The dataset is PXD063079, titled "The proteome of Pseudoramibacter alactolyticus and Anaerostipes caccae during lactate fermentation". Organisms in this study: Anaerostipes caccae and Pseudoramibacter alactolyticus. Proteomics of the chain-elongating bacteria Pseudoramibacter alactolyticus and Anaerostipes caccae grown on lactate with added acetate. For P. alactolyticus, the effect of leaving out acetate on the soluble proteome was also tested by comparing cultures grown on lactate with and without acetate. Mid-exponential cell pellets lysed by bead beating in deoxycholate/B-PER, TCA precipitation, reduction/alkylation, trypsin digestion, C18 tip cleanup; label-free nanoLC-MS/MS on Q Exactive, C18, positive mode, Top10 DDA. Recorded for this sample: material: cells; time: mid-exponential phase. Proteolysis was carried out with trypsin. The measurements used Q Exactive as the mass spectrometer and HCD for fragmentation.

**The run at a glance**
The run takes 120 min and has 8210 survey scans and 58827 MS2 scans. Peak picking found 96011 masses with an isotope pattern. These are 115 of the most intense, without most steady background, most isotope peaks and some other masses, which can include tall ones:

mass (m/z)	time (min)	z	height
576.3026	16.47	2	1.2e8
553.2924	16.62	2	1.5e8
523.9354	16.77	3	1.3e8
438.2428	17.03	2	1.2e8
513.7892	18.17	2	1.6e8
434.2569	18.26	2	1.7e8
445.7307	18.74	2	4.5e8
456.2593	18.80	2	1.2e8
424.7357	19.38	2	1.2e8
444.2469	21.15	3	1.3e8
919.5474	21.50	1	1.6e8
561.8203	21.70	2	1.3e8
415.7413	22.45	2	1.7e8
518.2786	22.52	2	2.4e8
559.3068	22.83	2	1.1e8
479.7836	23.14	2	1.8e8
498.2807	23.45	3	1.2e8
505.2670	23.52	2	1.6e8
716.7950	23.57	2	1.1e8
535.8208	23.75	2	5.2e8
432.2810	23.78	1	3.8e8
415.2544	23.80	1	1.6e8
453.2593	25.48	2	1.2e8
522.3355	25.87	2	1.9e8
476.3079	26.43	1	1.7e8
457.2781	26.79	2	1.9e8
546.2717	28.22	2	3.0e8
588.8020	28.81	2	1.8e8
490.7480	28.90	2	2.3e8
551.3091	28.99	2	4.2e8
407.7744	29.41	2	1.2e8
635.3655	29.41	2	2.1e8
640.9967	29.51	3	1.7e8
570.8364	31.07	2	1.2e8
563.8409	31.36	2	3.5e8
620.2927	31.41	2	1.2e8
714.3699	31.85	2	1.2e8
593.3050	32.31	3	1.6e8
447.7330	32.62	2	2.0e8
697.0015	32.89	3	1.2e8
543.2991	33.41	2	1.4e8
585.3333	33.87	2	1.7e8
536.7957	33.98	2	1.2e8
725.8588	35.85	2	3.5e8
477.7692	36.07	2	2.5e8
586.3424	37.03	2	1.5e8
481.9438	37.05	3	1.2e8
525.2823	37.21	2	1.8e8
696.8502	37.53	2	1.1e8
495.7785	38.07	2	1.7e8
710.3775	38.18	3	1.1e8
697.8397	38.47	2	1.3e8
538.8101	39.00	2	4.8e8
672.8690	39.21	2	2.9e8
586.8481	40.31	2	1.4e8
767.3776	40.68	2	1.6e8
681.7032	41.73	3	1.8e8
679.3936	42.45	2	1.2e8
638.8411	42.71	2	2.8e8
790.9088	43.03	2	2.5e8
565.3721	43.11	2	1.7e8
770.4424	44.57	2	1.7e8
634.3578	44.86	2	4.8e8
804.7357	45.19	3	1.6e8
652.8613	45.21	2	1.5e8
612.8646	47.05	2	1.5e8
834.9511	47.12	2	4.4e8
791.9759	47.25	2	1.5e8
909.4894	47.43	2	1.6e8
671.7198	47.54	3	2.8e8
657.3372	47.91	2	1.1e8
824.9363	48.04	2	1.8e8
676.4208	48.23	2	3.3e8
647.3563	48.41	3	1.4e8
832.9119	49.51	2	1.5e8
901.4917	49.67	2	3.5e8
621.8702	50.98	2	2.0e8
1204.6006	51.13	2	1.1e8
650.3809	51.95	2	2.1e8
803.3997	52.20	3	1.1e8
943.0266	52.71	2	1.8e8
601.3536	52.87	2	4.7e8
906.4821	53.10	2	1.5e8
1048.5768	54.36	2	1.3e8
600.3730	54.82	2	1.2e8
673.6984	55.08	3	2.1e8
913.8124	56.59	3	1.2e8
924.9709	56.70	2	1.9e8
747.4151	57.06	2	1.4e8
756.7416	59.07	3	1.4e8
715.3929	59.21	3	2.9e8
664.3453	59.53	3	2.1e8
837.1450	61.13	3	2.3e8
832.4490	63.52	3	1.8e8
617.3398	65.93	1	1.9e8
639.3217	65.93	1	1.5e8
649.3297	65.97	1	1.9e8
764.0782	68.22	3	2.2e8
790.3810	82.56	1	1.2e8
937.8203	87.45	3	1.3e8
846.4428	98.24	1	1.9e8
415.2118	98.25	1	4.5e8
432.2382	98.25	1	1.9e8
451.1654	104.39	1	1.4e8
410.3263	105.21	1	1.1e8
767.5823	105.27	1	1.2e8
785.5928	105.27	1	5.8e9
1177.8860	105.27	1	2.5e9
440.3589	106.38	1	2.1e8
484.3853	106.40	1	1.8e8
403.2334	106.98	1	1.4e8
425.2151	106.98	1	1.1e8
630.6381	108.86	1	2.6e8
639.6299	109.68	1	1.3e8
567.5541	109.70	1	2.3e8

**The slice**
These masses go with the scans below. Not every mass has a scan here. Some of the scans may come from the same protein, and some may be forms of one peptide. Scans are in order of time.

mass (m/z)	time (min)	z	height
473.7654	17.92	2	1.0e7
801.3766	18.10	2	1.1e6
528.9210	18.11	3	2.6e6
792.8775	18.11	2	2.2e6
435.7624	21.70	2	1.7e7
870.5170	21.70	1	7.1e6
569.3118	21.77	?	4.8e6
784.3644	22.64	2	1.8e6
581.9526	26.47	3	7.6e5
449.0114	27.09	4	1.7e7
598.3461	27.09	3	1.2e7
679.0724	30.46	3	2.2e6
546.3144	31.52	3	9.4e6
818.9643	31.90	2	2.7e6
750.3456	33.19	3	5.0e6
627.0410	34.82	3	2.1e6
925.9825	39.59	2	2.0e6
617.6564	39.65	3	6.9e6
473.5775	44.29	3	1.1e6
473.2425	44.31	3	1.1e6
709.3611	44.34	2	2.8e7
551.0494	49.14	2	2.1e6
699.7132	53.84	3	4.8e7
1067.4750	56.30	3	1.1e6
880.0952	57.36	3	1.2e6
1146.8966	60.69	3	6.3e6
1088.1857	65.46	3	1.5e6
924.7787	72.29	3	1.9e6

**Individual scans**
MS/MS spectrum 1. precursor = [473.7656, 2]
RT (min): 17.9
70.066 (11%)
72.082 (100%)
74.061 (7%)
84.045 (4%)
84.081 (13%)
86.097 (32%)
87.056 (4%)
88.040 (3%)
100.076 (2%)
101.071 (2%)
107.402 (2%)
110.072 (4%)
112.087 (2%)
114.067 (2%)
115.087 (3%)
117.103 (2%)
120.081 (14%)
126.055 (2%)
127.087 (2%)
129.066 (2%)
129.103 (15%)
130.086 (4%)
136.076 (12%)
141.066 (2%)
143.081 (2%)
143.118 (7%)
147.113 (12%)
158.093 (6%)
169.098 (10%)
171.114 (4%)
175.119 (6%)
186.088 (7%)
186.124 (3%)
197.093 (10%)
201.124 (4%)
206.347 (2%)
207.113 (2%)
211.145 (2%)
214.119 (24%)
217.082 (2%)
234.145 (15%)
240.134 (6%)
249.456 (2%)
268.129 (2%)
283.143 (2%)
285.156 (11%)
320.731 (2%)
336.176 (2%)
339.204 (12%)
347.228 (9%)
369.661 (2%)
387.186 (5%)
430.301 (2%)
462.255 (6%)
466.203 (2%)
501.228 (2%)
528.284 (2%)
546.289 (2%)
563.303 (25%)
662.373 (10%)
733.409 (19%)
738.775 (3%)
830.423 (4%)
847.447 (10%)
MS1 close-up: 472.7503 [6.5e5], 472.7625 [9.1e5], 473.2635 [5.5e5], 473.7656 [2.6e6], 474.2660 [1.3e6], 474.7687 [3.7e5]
Top candidate: VNAVTDISK
Confidence in the match: 99%
Source protein: Phosphoglucomutase (ANACAC_02851, B0MH89, Anaerostipes caccae)
Fragment matches: y1 147.113; y2 234.145; y3 347.228; y4 462.255; y5 563.303; y6 662.373; y7 733.409; y8 847.447; b2 214.119; b3 285.156; y1-H2O 129.103; y1-NH3 130.086; y8-NH3 830.423; b2-NH3 197.093; b3-NH3 268.129; a2 186.124; AV-CO internal 143.118; NA-CO internal 158.093; AV internal 171.114; NA internal 186.088; VT internal 201.124; TD internal 217.082; AVTD internal 387.186; imm(V) 72.082; imm(T) 74.061; imm(K-NH3) 84.081; imm(L/I) 86.097; imm(N) 87.056; imm(D) 88.040

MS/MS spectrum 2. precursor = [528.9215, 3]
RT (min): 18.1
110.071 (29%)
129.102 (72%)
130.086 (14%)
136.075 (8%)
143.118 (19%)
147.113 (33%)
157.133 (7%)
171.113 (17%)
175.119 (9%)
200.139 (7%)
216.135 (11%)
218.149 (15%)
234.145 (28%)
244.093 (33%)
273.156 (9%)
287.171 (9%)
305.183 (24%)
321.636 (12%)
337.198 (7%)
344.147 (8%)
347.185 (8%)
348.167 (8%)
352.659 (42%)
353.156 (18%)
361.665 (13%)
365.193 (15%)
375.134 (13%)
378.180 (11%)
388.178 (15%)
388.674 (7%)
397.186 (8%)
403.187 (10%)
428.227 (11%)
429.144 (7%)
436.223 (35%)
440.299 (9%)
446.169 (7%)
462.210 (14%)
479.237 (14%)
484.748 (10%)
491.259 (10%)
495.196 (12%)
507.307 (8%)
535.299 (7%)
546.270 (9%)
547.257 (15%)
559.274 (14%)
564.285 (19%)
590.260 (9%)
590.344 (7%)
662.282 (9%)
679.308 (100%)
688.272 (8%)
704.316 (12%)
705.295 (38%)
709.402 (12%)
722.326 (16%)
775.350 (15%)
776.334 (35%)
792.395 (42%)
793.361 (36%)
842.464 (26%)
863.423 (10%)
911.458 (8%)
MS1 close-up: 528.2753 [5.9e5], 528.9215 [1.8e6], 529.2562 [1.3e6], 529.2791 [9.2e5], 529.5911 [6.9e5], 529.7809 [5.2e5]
Top candidate: QVHNQDAIDQMASK
Confidence in the match: 99%
Source protein: Phosphoglucomutase (ANACAC_02851, B0MH89, Anaerostipes caccae)
Fragment matches: y1 147.113; y2 234.145; y3 305.183; y4 436.223; y5 564.285; y6 679.308; y7 792.395; y8 863.423; b3 365.193; b4 479.237; b6 722.326; b6²⁺ 361.665; b7 793.361; b7²⁺ 397.186; y1-H2O 129.102; y1-NH3 130.086; y2-H2O 216.135; y3-H2O 287.171; y5-H2O 546.270; y5-NH3 547.257; y6-NH3 662.282; b3-H2O 347.185; b3-NH3 348.167; b4-NH3 462.210; b5-NH3 590.260; b6-H2O 704.316; b6-NH3 705.295; b6-H2O²⁺ 352.659; b6-NH3²⁺ 353.156; b7-H2O 775.350; b7-NH3 776.334; b7-H2O²⁺ 388.178; b7-NH3²⁺ 388.674; a2 200.139; a3 337.198; QD internal 244.093; DQM internal 375.134; DQMA internal 446.169; HNQD internal 495.196; imm(H) 110.071

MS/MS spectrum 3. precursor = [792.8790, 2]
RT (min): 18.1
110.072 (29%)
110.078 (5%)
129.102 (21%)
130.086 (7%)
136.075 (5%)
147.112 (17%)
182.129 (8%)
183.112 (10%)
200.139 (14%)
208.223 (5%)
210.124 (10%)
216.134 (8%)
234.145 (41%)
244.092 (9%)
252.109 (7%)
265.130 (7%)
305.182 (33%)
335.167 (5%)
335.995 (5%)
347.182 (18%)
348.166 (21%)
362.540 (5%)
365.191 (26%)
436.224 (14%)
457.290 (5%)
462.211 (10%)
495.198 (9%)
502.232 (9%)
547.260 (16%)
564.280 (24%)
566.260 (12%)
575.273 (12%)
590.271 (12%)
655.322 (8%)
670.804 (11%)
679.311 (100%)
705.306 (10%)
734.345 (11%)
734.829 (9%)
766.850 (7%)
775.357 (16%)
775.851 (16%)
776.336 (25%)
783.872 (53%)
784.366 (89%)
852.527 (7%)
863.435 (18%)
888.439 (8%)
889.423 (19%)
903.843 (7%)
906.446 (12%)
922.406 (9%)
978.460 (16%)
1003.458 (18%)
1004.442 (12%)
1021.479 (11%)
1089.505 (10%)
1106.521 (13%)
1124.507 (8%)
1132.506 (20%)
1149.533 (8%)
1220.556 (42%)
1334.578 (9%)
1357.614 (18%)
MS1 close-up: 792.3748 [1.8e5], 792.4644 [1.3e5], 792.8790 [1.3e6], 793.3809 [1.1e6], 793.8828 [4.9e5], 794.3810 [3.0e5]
Same neutral mass as scan 2, at another charge and at about the same time. Recurring here: that scan's b3, y1, y2, y3, y4, y5, y6 and y8.
Top candidate: QVHNQDAIDQMASK
Confidence in the match: 99%
Source protein: Phosphoglucomutase (ANACAC_02851, B0MH89, Anaerostipes caccae)
Fragment matches: y1 147.112; y2 234.145; y3 305.182; y4 436.224; y5 564.280; y6 679.311; y8 863.435; y9 978.460; y10 1106.521; y11 1220.556; y12 1357.614; b3 365.191; b8 906.446; b9 1021.479; b10 1149.533; b10²⁺ 575.273; y1-H2O 129.102; y1-NH3 130.086; y2-H2O 216.134; y5-NH3 547.260; y10-NH3 1089.505; y12-NH3²⁺ 670.804; b2-H2O 210.124; b3-H2O 347.182; b3-NH3 348.166; b4-NH3 462.211; b5-NH3 590.271; b6-NH3 705.306; b7-H2O 775.357; b7-NH3 776.336; b8-H2O 888.439; b8-NH3 889.423; b9-H2O 1003.458; b9-NH3 1004.442; b9-H2O²⁺ 502.232; b10-NH3 1132.506; b10-H2O²⁺ 566.260; b12-NH3 1334.578; a2 200.139; precursor-H2O²⁺ 783.872; precursor-NH3²⁺ 784.366; QD internal 244.092; HN internal 252.109; HNQD internal 495.198; imm(H) 110.072

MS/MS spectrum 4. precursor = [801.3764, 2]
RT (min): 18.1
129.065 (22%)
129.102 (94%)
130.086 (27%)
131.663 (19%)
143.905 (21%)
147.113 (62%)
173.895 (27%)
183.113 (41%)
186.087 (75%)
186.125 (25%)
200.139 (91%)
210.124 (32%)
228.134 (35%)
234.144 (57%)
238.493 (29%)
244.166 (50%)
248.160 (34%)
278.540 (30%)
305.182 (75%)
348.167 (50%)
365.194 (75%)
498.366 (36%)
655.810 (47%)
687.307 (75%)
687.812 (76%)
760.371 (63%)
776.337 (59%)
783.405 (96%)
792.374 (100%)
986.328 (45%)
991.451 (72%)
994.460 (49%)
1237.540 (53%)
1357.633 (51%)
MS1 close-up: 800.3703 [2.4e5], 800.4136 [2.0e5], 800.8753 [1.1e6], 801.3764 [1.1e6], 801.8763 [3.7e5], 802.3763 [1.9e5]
Top candidate: QVHNQDAIDQM[+15.9949]ASK as its M+1 isotope
Confidence in the match: 90%
Source protein: Phosphoglucomutase (ANACAC_02851, B0MH89, Anaerostipes caccae)
Fragment matches: y1 147.113; y2 234.144; y3 305.182; y9 994.460; y12²⁺ 687.307; b2 228.134; b3 365.194; y1-H2O 129.102; y1-NH3 130.086; b2-H2O 210.124; b3-NH3 348.167; b7-NH3 776.337; a2 200.139; y12²⁺ 13C 687.812

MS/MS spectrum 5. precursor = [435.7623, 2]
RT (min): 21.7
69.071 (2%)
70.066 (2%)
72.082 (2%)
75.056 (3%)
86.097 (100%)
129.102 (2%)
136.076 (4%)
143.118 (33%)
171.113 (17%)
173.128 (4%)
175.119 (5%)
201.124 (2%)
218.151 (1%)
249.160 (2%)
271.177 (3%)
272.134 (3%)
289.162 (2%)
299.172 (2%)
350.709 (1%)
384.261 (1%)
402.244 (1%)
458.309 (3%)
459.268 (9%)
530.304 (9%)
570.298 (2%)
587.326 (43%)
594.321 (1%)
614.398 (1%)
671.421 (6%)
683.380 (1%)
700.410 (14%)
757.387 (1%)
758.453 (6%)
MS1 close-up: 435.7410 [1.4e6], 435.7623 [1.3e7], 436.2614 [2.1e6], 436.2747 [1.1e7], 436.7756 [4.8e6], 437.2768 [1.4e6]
Top candidate: GIIGAGINR
Confidence in the match: 99%
Source protein: Phosphoglucomutase (ANACAC_02851, B0MH89, Anaerostipes caccae)
Fragment matches: y1 175.119; y2 289.162; y3 402.244; y4 459.268; y5 530.304; y6 587.326; y7 700.410; y7²⁺ 350.709; b2 171.113; y2-NH3 272.134; y6-NH3 570.298; y7-NH3 683.380; a2 143.118; IGAG internal 299.172; imm(L/I) 86.097

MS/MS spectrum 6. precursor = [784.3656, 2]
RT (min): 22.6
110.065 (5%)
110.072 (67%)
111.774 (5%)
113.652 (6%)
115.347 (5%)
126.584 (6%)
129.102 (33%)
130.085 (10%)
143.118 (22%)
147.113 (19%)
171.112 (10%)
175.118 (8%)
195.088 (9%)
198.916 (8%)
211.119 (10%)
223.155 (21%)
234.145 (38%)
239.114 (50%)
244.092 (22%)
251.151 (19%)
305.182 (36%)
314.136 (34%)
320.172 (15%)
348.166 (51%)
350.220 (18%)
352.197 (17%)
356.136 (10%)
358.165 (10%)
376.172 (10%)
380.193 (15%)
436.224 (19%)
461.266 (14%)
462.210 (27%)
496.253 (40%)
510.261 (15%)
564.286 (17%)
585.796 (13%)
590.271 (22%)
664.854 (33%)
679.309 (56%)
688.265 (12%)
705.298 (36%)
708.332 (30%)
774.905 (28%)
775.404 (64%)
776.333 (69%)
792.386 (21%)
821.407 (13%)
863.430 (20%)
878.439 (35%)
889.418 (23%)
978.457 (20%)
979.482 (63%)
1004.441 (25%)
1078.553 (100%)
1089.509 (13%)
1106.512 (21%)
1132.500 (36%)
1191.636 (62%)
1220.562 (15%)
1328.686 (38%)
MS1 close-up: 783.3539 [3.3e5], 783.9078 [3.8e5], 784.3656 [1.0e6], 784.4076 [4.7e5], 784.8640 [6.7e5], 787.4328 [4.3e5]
Against scan 2, the neutral mass is about 17.03 Da lighter. The peaks in common include scan 2's y1, y2, y3, y4, y5, y6, y7 and y8. Shifted by that mass: scan 2's b3 to 348.166, b4 to 462.210, b6 to 705.298, b7 to 776.333.
Top candidate: [-17.0265]-QVHNQDAIDQMASK
Confidence in the match: 99%
Source protein: Phosphoglucomutase (ANACAC_02851, B0MH89, Anaerostipes caccae)
Fragment matches: y1 147.113; y2 234.145; y3 305.182; y4 436.224; y5 564.286; y6 679.309; y7 792.386; y8 863.430; y9 978.457; y10 1106.512; y11 1220.562; b3 348.166; b4 462.210; b5 590.271; b6 705.298; b7 776.333; b8 889.418; b9 1004.441; b10 1132.500; y1-H2O 129.102; y1-NH3 130.085; b6-NH3 688.265; a3 320.172; QD internal 244.092; imm(H) 110.072

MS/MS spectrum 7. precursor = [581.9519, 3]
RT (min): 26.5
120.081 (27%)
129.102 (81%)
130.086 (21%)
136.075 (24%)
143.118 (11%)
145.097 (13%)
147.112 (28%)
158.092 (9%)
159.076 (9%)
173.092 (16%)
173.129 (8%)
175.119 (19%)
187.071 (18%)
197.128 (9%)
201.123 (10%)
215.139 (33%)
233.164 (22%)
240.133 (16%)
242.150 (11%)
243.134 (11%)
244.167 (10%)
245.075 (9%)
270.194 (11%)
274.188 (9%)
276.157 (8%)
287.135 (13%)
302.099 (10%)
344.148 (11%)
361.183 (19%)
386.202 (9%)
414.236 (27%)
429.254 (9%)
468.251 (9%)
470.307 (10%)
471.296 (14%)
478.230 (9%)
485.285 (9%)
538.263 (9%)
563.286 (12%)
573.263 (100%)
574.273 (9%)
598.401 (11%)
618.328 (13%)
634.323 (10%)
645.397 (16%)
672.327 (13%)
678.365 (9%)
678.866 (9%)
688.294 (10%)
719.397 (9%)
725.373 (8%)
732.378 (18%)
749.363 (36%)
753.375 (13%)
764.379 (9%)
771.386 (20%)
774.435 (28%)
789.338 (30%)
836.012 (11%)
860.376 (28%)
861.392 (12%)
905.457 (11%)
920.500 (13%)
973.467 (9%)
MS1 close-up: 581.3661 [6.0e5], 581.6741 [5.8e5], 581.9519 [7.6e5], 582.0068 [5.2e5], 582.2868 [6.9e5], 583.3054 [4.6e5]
Top candidate: EKDADLVLATDPDADR
Confidence in the match: 99%
Source protein: Phosphoglucomutase (ANACAC_02851, B0MH89, Anaerostipes caccae)
Fragment matches: y1 175.119; y3 361.183; y5 573.263; y5²⁺ 287.135; y6 688.294; y7 789.338; y8 860.376; y9 973.467; b6 672.327; b7 771.386; b7²⁺ 386.202; y1-NH3 158.092; y9-H2O²⁺ 478.230; b2-H2O 240.133; b7-H2O 753.375; DAD internal 302.099

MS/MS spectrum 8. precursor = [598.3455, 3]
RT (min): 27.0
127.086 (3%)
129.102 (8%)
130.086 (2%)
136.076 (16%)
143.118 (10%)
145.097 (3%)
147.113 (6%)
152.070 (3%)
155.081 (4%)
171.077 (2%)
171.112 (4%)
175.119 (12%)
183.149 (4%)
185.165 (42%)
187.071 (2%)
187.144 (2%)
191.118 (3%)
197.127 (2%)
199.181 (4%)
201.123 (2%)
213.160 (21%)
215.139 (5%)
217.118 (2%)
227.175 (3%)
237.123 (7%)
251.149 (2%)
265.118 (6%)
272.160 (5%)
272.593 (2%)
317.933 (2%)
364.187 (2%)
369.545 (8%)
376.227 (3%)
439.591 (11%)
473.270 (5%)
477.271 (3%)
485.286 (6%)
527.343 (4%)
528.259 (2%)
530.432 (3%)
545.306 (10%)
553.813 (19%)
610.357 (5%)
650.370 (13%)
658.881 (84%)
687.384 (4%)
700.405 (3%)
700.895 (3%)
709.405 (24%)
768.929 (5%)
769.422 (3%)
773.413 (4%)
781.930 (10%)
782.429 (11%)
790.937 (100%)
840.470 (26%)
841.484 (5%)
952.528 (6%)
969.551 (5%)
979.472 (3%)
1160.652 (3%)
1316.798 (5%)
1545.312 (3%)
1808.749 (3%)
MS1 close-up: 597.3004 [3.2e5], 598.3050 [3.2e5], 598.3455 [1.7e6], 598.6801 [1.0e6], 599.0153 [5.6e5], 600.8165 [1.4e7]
Top candidate: IVYTPLHGTGNLPVRR
Confidence in the match: 99%
Source protein: Phosphoglucomutase (ANACAC_02851, B0MH89, Anaerostipes caccae)
Fragment matches: y1 175.119; y4 527.343; y9 969.551; y9²⁺ 485.286; y10²⁺ 553.813; y11²⁺ 610.357; y12²⁺ 658.881; y13²⁺ 709.405; y13³⁺ 473.270; y14²⁺ 790.937; y15²⁺ 840.470; b2 213.160; b3 376.227; b4 477.271; y9-NH3 952.528; y12-NH3²⁺ 650.370; y13-H2O²⁺ 700.405; y13-NH3²⁺ 700.895; y14-H2O²⁺ 781.930; y14-NH3²⁺ 782.429; a2 185.165; PV internal 197.127; YT-CO internal 237.123; LH internal 251.149; YT internal 265.118; VYT internal 364.187; imm(Y) 136.076

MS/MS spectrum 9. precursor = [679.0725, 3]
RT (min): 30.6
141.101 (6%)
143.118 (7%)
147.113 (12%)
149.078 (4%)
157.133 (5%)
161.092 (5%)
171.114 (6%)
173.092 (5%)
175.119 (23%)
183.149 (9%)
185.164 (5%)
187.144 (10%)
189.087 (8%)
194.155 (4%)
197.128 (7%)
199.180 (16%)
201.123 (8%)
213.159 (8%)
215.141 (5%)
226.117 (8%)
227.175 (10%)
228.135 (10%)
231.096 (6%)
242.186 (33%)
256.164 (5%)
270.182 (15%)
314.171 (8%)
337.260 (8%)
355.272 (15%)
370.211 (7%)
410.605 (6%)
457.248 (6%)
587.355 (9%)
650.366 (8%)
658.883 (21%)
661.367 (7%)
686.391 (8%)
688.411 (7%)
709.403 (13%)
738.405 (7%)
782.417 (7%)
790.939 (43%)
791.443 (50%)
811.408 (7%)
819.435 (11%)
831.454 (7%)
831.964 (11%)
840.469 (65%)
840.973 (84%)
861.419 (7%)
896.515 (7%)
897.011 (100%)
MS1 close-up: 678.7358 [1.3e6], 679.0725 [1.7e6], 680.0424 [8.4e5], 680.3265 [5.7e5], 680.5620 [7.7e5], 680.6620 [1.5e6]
Top candidate: LKIVYTPLHGTGNLPVRR as its M+1 isotope
Confidence in the match: 90%
Source protein: Phosphoglucomutase (ANACAC_02851, B0MH89, Anaerostipes caccae)
Fragment matches: y1 175.119; y12²⁺ 658.883; y13²⁺ 709.403; y14²⁺ 790.939; y15²⁺ 840.469; y16²⁺ 897.011; b2 242.186; b3 355.272; y12-NH3²⁺ 650.366; y14-NH3²⁺ 782.417; y15-NH3²⁺ 831.964; b3-H2O 337.260; IV-CO internal 185.164; PV internal 197.128; IV internal 213.159; NL internal 228.135; y14²⁺ 13C 791.443; y15²⁺ 13C 840.973

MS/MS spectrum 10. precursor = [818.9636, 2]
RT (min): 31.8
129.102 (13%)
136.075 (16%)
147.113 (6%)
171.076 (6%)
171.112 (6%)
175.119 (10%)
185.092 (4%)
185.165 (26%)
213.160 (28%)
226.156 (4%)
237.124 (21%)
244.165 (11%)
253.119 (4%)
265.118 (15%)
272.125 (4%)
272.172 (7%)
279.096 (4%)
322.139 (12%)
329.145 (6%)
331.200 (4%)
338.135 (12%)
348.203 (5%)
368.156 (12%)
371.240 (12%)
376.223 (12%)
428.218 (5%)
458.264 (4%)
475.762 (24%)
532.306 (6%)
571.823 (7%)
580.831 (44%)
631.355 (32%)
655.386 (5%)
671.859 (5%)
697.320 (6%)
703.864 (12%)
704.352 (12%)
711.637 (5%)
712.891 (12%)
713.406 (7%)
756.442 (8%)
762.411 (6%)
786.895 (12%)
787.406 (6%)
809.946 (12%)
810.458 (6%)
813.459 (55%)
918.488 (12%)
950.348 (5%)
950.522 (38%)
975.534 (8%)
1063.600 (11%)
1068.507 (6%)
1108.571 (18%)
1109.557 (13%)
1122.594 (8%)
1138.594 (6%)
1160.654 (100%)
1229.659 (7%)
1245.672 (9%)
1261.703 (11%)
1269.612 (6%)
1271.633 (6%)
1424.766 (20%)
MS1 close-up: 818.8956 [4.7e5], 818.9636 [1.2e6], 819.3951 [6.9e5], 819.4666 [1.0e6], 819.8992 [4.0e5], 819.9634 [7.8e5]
Against scan 8, this peptide measures about 156.10 Da lighter. Shared peaks include scan 8's b2, b3 and y1. Moved by the same mass, divided by the ion's charge: scan 8's y4 to 371.240 (y3 here), y9 to 813.459 (y8 here), y10²⁺ to 475.762 (y9²⁺ here), y11²⁺ to 532.306 (y10²⁺ here), y12²⁺ to 580.831 (y11²⁺ here).
Top candidate: IVYTPLHGTGNLPVR
Confidence in the match: 99%
Source protein: Phosphoglucomutase (ANACAC_02851, B0MH89, Anaerostipes caccae)
Fragment matches: y1 175.119; y3 371.240; y6 655.386; y7 756.442; y8 813.459; y9 950.522; y9²⁺ 475.762; y10 1063.600; y10²⁺ 532.306; y11 1160.654; y11²⁺ 580.831; y12 1261.703; y12²⁺ 631.355; y13 1424.766; y13²⁺ 712.891; b2 213.160; b3 376.223; y11-H2O²⁺ 571.823; a2 185.165; YT-CO internal 237.124; YT internal 265.118; PLH internal 348.203; imm(Y) 136.075

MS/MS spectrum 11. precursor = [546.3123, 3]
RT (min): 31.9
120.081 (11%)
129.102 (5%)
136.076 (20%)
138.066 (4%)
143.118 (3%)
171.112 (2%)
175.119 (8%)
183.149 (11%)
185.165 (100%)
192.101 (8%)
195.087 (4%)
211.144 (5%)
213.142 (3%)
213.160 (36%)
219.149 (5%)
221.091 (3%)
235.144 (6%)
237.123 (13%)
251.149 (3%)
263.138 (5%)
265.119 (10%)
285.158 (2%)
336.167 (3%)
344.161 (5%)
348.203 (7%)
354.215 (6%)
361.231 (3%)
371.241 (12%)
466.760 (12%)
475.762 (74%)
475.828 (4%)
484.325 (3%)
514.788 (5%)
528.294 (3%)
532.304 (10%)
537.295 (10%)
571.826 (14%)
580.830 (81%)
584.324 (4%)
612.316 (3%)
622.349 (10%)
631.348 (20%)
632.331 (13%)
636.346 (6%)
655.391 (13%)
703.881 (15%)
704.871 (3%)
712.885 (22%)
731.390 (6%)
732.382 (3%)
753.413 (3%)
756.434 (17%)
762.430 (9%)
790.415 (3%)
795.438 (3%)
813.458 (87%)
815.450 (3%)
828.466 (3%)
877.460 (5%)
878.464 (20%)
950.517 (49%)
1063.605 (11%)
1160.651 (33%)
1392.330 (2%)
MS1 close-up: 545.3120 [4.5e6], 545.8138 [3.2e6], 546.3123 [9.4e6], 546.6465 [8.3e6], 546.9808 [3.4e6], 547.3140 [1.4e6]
Same neutral mass as scan 10, at another charge and at about the same time. Recurring here: that scan's y9, y9²⁺, y10, y10²⁺, y11, y11²⁺, y12²⁺ and y13²⁺.
Top candidate: IVYTPLHGTGNLPVR
Confidence in the match: 99%
Source protein: Phosphoglucomutase (ANACAC_02851, B0MH89, Anaerostipes caccae)
Fragment matches: y1 175.119; y3 371.241; y4 484.325; y6 655.391; y7 756.434; y8 813.458; y9 950.517; y9²⁺ 475.762; y10 1063.605; y10²⁺ 532.304; y11 1160.651; y11²⁺ 580.830; y12²⁺ 631.348; y13²⁺ 712.885; b2 213.160; y3-NH3 354.215; y8-H2O 795.438; y9-H2O²⁺ 466.760; y11-H2O²⁺ 571.826; y12-H2O²⁺ 622.349; y13-H2O²⁺ 703.881; y14-H2O²⁺ 753.413; a2 185.165; PL-CO internal 183.149; HG internal 195.087; PL internal 211.144; VY-CO internal 235.144; YT-CO internal 237.123; LH internal 251.149; VY internal 263.138; YT internal 265.119; GNL internal 285.158; PLH internal 348.203; imm(Y) 136.076

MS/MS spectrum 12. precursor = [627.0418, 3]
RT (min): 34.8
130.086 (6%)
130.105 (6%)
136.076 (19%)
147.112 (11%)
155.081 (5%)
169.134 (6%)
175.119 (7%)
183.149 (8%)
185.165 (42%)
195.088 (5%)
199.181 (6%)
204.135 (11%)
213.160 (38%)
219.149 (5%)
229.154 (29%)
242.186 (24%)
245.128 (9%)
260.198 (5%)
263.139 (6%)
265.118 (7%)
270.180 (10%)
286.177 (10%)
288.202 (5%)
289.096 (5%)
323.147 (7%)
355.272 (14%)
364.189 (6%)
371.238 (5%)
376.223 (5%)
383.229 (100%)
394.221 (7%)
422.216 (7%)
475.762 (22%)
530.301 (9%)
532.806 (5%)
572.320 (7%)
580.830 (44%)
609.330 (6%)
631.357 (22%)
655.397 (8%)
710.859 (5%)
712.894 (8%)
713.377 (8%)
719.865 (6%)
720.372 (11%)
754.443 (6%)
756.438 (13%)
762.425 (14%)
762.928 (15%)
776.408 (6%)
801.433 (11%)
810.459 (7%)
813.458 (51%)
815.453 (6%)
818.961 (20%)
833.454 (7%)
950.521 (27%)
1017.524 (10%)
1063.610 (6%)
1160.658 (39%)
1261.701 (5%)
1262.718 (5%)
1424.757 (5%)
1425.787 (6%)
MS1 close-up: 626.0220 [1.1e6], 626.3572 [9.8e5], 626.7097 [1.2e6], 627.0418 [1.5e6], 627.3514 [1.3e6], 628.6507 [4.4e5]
Top candidate: LKIVYTPLHGTGNLPVR as its M+1 isotope
Confidence in the match: 99%
Source protein: Phosphoglucomutase (ANACAC_02851, B0MH89, Anaerostipes caccae)
Fragment matches: y1 175.119; y3 371.238; y6 655.397; y7 756.438; y8 813.458; y9 950.521; y9²⁺ 475.762; y10 1063.610; y11 1160.658; y11²⁺ 580.830; y12 1261.701; y12²⁺ 631.357; y13 1424.757; y13²⁺ 712.894; y14²⁺ 762.425; y15²⁺ 818.961; b2 242.186; b3 355.272; b14²⁺ 754.443; y11-NH3²⁺ 572.320; y15-NH3²⁺ 810.459; b3-H2O²⁺ 169.134; b12-H2O 1262.718; IV-CO internal 185.165; HG internal 195.088; IV internal 213.160; VY internal 263.139; YT internal 265.118; VYT internal 364.189; IVY internal 376.223; imm(Y) 136.076; y14²⁺ 13C 762.928

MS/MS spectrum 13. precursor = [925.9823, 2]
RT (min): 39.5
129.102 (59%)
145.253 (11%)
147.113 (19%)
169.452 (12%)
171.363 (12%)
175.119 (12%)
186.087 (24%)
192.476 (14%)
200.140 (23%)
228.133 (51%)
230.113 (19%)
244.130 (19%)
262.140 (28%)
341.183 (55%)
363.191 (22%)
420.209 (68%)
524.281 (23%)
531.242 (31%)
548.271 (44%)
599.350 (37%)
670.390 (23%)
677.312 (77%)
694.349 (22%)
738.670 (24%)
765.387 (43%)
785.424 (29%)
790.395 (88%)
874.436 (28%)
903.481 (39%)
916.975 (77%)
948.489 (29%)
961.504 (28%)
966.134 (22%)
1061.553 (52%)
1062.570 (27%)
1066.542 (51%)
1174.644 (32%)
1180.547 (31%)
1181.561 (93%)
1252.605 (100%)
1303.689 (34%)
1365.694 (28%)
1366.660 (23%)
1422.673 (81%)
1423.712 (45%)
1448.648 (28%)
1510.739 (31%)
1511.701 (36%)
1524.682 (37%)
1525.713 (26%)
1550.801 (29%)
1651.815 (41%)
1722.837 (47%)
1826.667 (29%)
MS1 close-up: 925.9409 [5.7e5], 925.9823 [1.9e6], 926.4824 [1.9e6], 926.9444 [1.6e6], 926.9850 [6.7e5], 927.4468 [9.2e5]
Top candidate: KATQGLADYILEQGTDK
Confidence in the match: 99%
Source protein: Phosphoglucomutase (ANACAC_02851, B0MH89, Anaerostipes caccae)
Fragment matches: y1 147.113; y2 262.140; y3 363.191; y4 420.209; y5 548.271; y6 677.312; y7 790.395; y8 903.481; y9 1066.542; y10 1181.561; y11 1252.605; y12 1365.694; y15 1651.815; y16 1722.837; b2 200.140; b6 599.350; b7 670.390; b8 785.424; b9 948.489; b10 1061.553; b11 1174.644; b12 1303.689; y1-H2O 129.102; y2-H2O 244.130; y5-NH3 531.242; precursor-H2O²⁺ 916.975; QG internal 186.087; TQ internal 230.113

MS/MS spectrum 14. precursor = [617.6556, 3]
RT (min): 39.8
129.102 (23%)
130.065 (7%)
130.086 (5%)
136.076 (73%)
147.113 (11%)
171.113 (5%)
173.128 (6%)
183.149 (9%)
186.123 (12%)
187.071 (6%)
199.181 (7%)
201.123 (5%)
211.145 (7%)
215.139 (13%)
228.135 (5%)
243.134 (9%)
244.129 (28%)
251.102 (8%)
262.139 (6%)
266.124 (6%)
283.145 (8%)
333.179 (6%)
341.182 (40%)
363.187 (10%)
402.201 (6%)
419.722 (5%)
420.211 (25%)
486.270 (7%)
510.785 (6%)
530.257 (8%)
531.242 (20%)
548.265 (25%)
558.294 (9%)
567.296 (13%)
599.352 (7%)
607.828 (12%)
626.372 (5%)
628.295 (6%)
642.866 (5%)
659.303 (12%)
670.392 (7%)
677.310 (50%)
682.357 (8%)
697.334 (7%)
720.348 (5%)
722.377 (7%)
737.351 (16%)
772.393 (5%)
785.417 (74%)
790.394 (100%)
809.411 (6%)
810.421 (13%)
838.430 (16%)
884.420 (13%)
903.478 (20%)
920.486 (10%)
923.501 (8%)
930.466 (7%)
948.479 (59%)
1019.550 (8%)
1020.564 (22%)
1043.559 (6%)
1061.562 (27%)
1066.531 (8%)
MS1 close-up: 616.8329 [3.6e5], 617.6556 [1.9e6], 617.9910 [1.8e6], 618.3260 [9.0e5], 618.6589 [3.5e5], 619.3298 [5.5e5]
The same neutral mass as scan 13, in a different charge state and at about the same time. Recurring here: that scan's y2, y3, y4, y5, y6, y7, y8 and y9.
Top candidate: KATQGLADYILEQGTDK
Confidence in the match: 99%
Source protein: Phosphoglucomutase (ANACAC_02851, B0MH89, Anaerostipes caccae)
Fragment matches: y1 147.113; y2 262.139; y3 363.187; y4 420.211; y5 548.265; y6 677.310; y7 790.394; y8 903.478; y9 1066.531; b5 486.270; b6 599.352; b7 670.392; b8 785.417; b9 948.479; b10 1061.562; y1-H2O 129.102; y1-NH3 130.086; y2-H2O 244.129; y4-H2O 402.201; y5-H2O 530.257; y5-NH3 531.242; y5-NH3²⁺ 266.124; y6-H2O 659.303; b9-H2O 930.466; b10-H2O 1043.559; a9 920.486; GL internal 171.113; AD internal 187.071; LE-CO internal 215.139; LE internal 243.134; imm(Y) 136.076

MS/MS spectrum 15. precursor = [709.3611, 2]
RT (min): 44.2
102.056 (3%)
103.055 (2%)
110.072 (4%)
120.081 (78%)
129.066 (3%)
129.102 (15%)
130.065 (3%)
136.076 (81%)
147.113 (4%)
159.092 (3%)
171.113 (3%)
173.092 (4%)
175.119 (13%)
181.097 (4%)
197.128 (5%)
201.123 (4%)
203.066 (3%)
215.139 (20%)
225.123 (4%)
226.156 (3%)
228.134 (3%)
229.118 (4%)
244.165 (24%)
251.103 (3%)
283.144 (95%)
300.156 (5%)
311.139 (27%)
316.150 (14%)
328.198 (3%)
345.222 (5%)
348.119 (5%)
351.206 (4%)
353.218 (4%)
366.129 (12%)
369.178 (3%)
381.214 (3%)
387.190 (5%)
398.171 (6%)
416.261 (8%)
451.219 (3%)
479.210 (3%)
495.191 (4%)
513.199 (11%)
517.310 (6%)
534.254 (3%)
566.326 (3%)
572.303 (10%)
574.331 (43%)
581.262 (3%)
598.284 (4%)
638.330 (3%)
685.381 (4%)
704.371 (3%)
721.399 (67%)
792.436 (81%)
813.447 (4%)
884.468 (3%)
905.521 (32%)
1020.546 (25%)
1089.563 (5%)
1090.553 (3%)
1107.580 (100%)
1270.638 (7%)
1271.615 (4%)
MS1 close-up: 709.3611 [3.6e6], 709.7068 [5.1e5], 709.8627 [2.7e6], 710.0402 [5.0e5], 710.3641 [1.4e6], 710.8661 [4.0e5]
Top candidate: FYSDLAFGTAGLR
Confidence in the match: 99%
Source protein: Phosphoglucomutase (ANACAC_02851, B0MH89, Anaerostipes caccae)
Fragment matches: y1 175.119; y3 345.222; y4 416.261; y5 517.310; y6 574.331; y7 721.399; y8 792.436; y9 905.521; y10 1020.546; y11 1107.580; y12 1270.638; b2 311.139; b3 398.171; b4 513.199; y3-NH3 328.198; y7-NH3 704.371; y11-H2O 1089.563; y11-NH3 1090.553; b4-H2O 495.191; a2 283.144; AG internal 129.066; GL internal 171.113; TA internal 173.092; DL-CO internal 201.123; SD internal 203.066; DL internal 229.118; YS internal 251.103; DLA internal 300.156; SDL internal 316.150; YSD-H2O internal 348.119; YSD internal 366.129; SDLA internal 387.190; YSDL internal 479.210; imm(F) 120.081; imm(Y) 136.076

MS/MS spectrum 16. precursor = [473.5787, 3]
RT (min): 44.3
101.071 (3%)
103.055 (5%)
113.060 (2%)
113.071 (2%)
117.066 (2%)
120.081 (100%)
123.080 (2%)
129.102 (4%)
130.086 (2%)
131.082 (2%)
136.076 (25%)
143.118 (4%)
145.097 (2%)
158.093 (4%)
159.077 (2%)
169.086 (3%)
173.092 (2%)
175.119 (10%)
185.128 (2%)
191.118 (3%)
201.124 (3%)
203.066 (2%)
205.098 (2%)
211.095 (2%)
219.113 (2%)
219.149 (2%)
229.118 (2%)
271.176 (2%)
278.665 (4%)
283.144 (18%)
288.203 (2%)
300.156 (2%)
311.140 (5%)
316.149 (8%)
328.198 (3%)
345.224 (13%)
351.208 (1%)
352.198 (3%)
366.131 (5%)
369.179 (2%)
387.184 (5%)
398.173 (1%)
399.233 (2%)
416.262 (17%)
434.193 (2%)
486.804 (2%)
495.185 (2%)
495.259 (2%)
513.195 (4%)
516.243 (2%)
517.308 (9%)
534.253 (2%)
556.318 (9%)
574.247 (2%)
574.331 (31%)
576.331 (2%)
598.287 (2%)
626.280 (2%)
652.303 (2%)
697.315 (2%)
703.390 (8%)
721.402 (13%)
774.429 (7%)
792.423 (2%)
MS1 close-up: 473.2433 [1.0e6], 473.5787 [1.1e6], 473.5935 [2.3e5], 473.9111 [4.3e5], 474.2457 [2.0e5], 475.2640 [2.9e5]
Top candidate: FYSDLAFGTAGLR as its M+1 isotope
Confidence in the match: 99%
Source protein: Phosphoglucomutase (ANACAC_02851, B0MH89, Anaerostipes caccae)
Fragment matches: y1 175.119; y2 288.203; y3 345.224; y4 416.262; y5 517.308; y6 574.331; y7 721.402; b2 311.140; b3 398.173; b4 513.195; b5 626.280; b6 697.315; y1-NH3 158.093; y2-NH3 271.176; y3-NH3 328.198; y4-NH3 399.233; y6-H2O 556.318; y6-H2O²⁺ 278.665; y7-H2O 703.390; y7-H2O²⁺ 352.198; y8-H2O 774.429; b4-H2O 495.185; a2 283.144; a5 598.287; GT-CO internal 131.082; TA-CO internal 145.097; GT internal 159.077; TA internal 173.092; LA internal 185.128; AF-CO internal 191.118; DL-CO internal 201.124; SD internal 203.066; FG internal 205.098; AF internal 219.113; DL internal 229.118; DLA internal 300.156; SDL internal 316.149; YSD internal 366.131; SDLA internal 387.184; imm(F) 120.081; imm(Y) 136.076

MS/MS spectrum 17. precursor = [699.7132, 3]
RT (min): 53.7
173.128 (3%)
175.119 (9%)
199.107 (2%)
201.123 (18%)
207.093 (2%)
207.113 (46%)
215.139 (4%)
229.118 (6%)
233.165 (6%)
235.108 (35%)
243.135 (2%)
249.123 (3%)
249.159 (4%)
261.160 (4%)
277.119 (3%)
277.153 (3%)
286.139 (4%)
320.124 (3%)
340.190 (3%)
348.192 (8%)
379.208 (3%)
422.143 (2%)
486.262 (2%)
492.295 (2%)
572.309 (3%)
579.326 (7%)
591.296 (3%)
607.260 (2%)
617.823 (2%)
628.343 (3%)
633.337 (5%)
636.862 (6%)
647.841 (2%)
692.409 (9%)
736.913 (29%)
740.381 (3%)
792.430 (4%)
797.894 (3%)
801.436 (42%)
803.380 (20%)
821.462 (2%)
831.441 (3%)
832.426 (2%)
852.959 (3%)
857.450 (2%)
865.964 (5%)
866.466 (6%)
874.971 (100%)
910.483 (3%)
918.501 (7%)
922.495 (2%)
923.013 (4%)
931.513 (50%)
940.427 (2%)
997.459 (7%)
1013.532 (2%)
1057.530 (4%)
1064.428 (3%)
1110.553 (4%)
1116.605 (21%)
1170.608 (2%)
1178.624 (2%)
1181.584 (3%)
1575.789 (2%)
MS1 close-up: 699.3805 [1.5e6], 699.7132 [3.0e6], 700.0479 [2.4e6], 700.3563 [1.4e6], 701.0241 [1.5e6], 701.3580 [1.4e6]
Top candidate: AYIFESLRPTPELSFAVR as its M+1 isotope
Confidence in the match: 99%
Source protein: Phosphoglucomutase (ANACAC_02851, B0MH89, Anaerostipes caccae)
Fragment matches: y1 175.119; y4 492.295; y5 579.326; y6 692.409; y8 918.501; y10 1116.605; y11²⁺ 636.862; y13²⁺ 736.913; y14²⁺ 801.436; y15²⁺ 874.971; y16²⁺ 931.513; b2 235.108; b3 348.192; b10 1178.624; y11-NH3²⁺ 628.343; y14-H2O²⁺ 792.430; y15-H2O²⁺ 865.964; a2 207.113; SL-CO internal 173.128; PT internal 199.107; SL internal 201.123; EL-CO internal 215.139; IF-CO internal 233.165; EL internal 243.135; FE-CO internal 249.123; YI-CO internal 249.159; IF internal 261.160; FE internal 277.119; YI internal 277.153; PEL internal 340.190; y15-H2O²⁺ 13C 866.466

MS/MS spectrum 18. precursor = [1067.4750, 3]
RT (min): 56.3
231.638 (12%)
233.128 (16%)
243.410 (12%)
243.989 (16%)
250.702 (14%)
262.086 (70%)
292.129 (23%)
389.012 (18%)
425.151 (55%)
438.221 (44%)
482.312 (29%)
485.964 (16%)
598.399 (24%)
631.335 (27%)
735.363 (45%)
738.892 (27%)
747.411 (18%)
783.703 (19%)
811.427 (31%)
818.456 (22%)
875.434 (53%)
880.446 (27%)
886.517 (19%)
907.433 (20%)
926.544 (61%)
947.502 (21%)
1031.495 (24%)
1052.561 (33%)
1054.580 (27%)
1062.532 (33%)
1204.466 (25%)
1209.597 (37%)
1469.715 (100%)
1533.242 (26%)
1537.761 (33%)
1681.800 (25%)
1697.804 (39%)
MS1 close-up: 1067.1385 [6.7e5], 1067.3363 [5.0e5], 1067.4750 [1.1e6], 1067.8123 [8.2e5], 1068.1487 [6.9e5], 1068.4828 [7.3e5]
Top candidate: M[+15.9949]NYQ[+0.9840]ETYQEWLNNPYFDEATKEELK
Confidence in the match: 40%
Alternatives: M[+15.9949]NYQETYQ[+0.9840]EWLNNPYFDEATKEELK - 30%; M[+15.9949]NYQETYQEWLNNPYFDEATKEELK as its M+1 isotope - 10%
Source protein: Phosphoglucomutase (ANACAC_02851, B0MH89, Anaerostipes caccae)
Fragment matches for the leading candidate: y7 818.456; y8 947.502; y9 1062.532; y10 1209.597; y12 1469.715; y12²⁺ 735.363; y14 1697.804; b2 262.086; b3 425.151; b9 1204.466; YQ internal 292.129

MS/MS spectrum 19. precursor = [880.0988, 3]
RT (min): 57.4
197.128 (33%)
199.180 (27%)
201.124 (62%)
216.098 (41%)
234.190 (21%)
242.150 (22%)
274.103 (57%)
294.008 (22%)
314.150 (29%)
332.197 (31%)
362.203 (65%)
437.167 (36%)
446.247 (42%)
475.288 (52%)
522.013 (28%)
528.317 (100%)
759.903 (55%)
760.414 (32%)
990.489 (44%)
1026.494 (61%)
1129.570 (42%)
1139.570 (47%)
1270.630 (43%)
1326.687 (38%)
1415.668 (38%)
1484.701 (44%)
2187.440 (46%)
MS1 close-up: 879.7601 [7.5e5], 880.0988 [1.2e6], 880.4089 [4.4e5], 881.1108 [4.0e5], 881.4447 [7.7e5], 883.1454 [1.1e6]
Top candidate: TGDYIALTGNM[+15.9949]SGSLLC[+57.0215]EYVLSQK as its M+2 isotope
Confidence in the match: 90%
Source protein: Phosphoglucomutase (ANACAC_02851, B0MH89, Anaerostipes caccae)
Fragment matches: y3 362.203; y4 475.288; y8 1026.494; y9 1139.570; b3 274.103; b4 437.167

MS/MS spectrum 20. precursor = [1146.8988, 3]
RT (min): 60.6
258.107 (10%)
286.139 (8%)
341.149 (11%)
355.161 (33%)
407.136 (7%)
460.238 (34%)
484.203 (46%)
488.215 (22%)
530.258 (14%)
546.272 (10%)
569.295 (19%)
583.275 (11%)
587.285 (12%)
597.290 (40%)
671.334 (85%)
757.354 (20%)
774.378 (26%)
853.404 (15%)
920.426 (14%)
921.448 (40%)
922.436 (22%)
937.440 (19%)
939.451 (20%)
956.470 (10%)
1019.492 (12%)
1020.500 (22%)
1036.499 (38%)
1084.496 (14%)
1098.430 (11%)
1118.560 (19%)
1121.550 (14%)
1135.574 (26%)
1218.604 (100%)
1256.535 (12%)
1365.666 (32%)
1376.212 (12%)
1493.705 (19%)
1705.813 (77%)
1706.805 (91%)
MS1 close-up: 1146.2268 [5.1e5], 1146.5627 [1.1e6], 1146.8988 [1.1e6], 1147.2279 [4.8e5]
Top candidate: DLGFQNVYVVPEQELPDGAFPTVSYPNPESK as its M+2 isotope
Confidence in the match: 90%
Source protein: Phosphoglucomutase (ANACAC_02851, B0MH89, Anaerostipes caccae)
Fragment matches: y4 460.238; y6 671.334; y9 1020.500; y10 1121.550; y11 1218.604; y12 1365.666; y14 1493.705; y16 1705.813; y16²⁺ 853.404; b3 286.139; b7 774.378; b8 937.440; b9 1036.499; b10 1135.574; b7-NH3 757.354; b8-NH3 920.426; b9-NH3 1019.492; b10-NH3 1118.560; EQ internal 258.107; PEQ internal 355.161; PEQE internal 484.203; PDGAF internal 488.215; PEQEL internal 597.290; y16 13C 1706.805

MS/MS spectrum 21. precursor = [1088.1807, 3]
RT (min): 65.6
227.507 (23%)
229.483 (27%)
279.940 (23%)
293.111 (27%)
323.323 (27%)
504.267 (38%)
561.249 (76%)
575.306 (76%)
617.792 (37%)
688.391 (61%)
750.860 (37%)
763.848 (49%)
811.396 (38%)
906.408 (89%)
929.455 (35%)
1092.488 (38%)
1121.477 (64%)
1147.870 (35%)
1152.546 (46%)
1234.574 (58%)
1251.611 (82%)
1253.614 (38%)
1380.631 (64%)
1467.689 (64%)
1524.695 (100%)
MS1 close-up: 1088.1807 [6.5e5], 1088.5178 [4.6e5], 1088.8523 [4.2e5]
Top candidate: TM[+15.9949]SREDAVSAGLYEVIGSEVDDAYIAEVEK
Confidence in the match: 90%
Source protein: Phosphoglucomutase (ANACAC_02851, B0MH89, Anaerostipes caccae)
Fragment matches: y4 504.267; y5 575.306; y6 688.391; y10 1152.546; y11 1251.611; y13 1467.689; y14 1524.695; b8 906.408; b11²⁺ 561.249; b12 1234.574; b12²⁺ 617.792; b14²⁺ 763.848

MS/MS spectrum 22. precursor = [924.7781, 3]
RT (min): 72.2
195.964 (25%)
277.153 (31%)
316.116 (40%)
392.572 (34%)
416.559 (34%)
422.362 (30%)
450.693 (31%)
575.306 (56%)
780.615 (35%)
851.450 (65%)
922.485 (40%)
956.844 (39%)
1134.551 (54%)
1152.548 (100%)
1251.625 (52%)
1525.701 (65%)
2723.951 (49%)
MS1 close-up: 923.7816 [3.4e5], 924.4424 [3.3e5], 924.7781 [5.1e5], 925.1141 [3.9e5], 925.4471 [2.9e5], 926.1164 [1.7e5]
Top candidate: EDAVSAGLYEVIGSEVDDAYIAEVEK as its M+1 isotope
Confidence in the match: 90%
Source protein: Phosphoglucomutase (ANACAC_02851, B0MH89, Anaerostipes caccae)
Fragment matches: y5 575.306; y7 851.450; y8 922.485; y10 1152.548; y11 1251.625; b3 316.116; b11 1134.551

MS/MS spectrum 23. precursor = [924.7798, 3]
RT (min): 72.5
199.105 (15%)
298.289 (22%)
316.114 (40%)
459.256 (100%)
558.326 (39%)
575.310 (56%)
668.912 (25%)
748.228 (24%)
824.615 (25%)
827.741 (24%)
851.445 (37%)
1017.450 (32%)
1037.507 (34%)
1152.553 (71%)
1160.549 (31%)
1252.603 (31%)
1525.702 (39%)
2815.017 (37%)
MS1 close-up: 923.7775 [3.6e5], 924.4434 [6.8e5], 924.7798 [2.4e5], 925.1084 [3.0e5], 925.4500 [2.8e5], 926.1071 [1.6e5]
Top candidate: EDAVSAGLYEVIGSEVDDAYIAEVEK as its M+1 isotope
Confidence in the match: 60%
Source protein: Phosphoglucomutase (ANACAC_02851, B0MH89, Anaerostipes caccae), if the peptide is right
Fragment matches: y5 575.310; y7 851.445; y9 1037.507; y10 1152.553; b3 316.114; b10-H2O 1017.450

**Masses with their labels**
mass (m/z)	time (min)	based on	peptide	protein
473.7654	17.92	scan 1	VNAVTDISK	Phosphoglucomutase (B0MH89)
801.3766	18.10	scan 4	QVHNQDAIDQM[+15.9949]ASK as its M+1 isotope	Phosphoglucomutase (B0MH89)
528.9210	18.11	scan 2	QVHNQDAIDQMASK	Phosphoglucomutase (B0MH89)
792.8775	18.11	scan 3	QVHNQDAIDQMASK	Phosphoglucomutase (B0MH89)
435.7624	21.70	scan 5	GIIGAGINR	Phosphoglucomutase (B0MH89)
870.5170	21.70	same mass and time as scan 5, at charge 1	GIIGAGINR	Phosphoglucomutase (B0MH89)
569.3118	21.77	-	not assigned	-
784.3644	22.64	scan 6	[-17.0265]-QVHNQDAIDQMASK	Phosphoglucomutase (B0MH89)
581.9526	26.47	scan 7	EKDADLVLATDPDADR	Phosphoglucomutase (B0MH89)
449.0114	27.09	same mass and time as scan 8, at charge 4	IVYTPLHGTGNLPVRR	Phosphoglucomutase (B0MH89)
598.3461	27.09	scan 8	IVYTPLHGTGNLPVRR	Phosphoglucomutase (B0MH89)
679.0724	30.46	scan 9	LKIVYTPLHGTGNLPVRR as its M+1 isotope	Phosphoglucomutase (B0MH89)
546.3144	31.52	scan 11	IVYTPLHGTGNLPVR	Phosphoglucomutase (B0MH89)
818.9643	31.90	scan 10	IVYTPLHGTGNLPVR	Phosphoglucomutase (B0MH89)
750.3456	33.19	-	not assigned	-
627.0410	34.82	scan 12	LKIVYTPLHGTGNLPVR as its M+1 isotope	Phosphoglucomutase (B0MH89)
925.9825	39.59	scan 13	KATQGLADYILEQGTDK	Phosphoglucomutase (B0MH89)
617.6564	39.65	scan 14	KATQGLADYILEQGTDK	Phosphoglucomutase (B0MH89)
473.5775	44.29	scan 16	FYSDLAFGTAGLR as its M+1 isotope	Phosphoglucomutase (B0MH89)
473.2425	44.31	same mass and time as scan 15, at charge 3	FYSDLAFGTAGLR	Phosphoglucomutase (B0MH89)
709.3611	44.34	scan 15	FYSDLAFGTAGLR	Phosphoglucomutase (B0MH89)
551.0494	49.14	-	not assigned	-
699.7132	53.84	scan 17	AYIFESLRPTPELSFAVR as its M+1 isotope	Phosphoglucomutase (B0MH89)
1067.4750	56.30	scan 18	M[+15.9949]NYQ[+0.9840]ETYQEWLNNPYFDEATKEELK (uncertain)	Phosphoglucomutase (B0MH89)
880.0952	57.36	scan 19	TGDYIALTGNM[+15.9949]SGSLLC[+57.0215]EYVLSQK as its M+2 isotope	Phosphoglucomutase (B0MH89)
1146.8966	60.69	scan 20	DLGFQNVYVVPEQELPDGAFPTVSYPNPESK as its M+2 isotope	Phosphoglucomutase (B0MH89)
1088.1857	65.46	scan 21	TM[+15.9949]SREDAVSAGLYEVIGSEVDDAYIAEVEK	Phosphoglucomutase (B0MH89)
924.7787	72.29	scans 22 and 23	EDAVSAGLYEVIGSEVDDAYIAEVEK as its M+1 isotope	Phosphoglucomutase (B0MH89)

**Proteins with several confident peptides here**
- Scans 1, 2, 3, 4, 5, 6, 7, 8, 9, 10, 11, 12, 13, 14, 15, 16, 17, 18, 19, 20, 21 and 22: 16 peptides of Phosphoglucomutase (ANACAC_02851, B0MH89, Anaerostipes caccae). These scans cover residues 1-25, 38-59, 67-83, 114-131, 175-183, 186-247, 251-281, 293-308 and 318-341 of its 574 residues. Scan 23 may belong here too.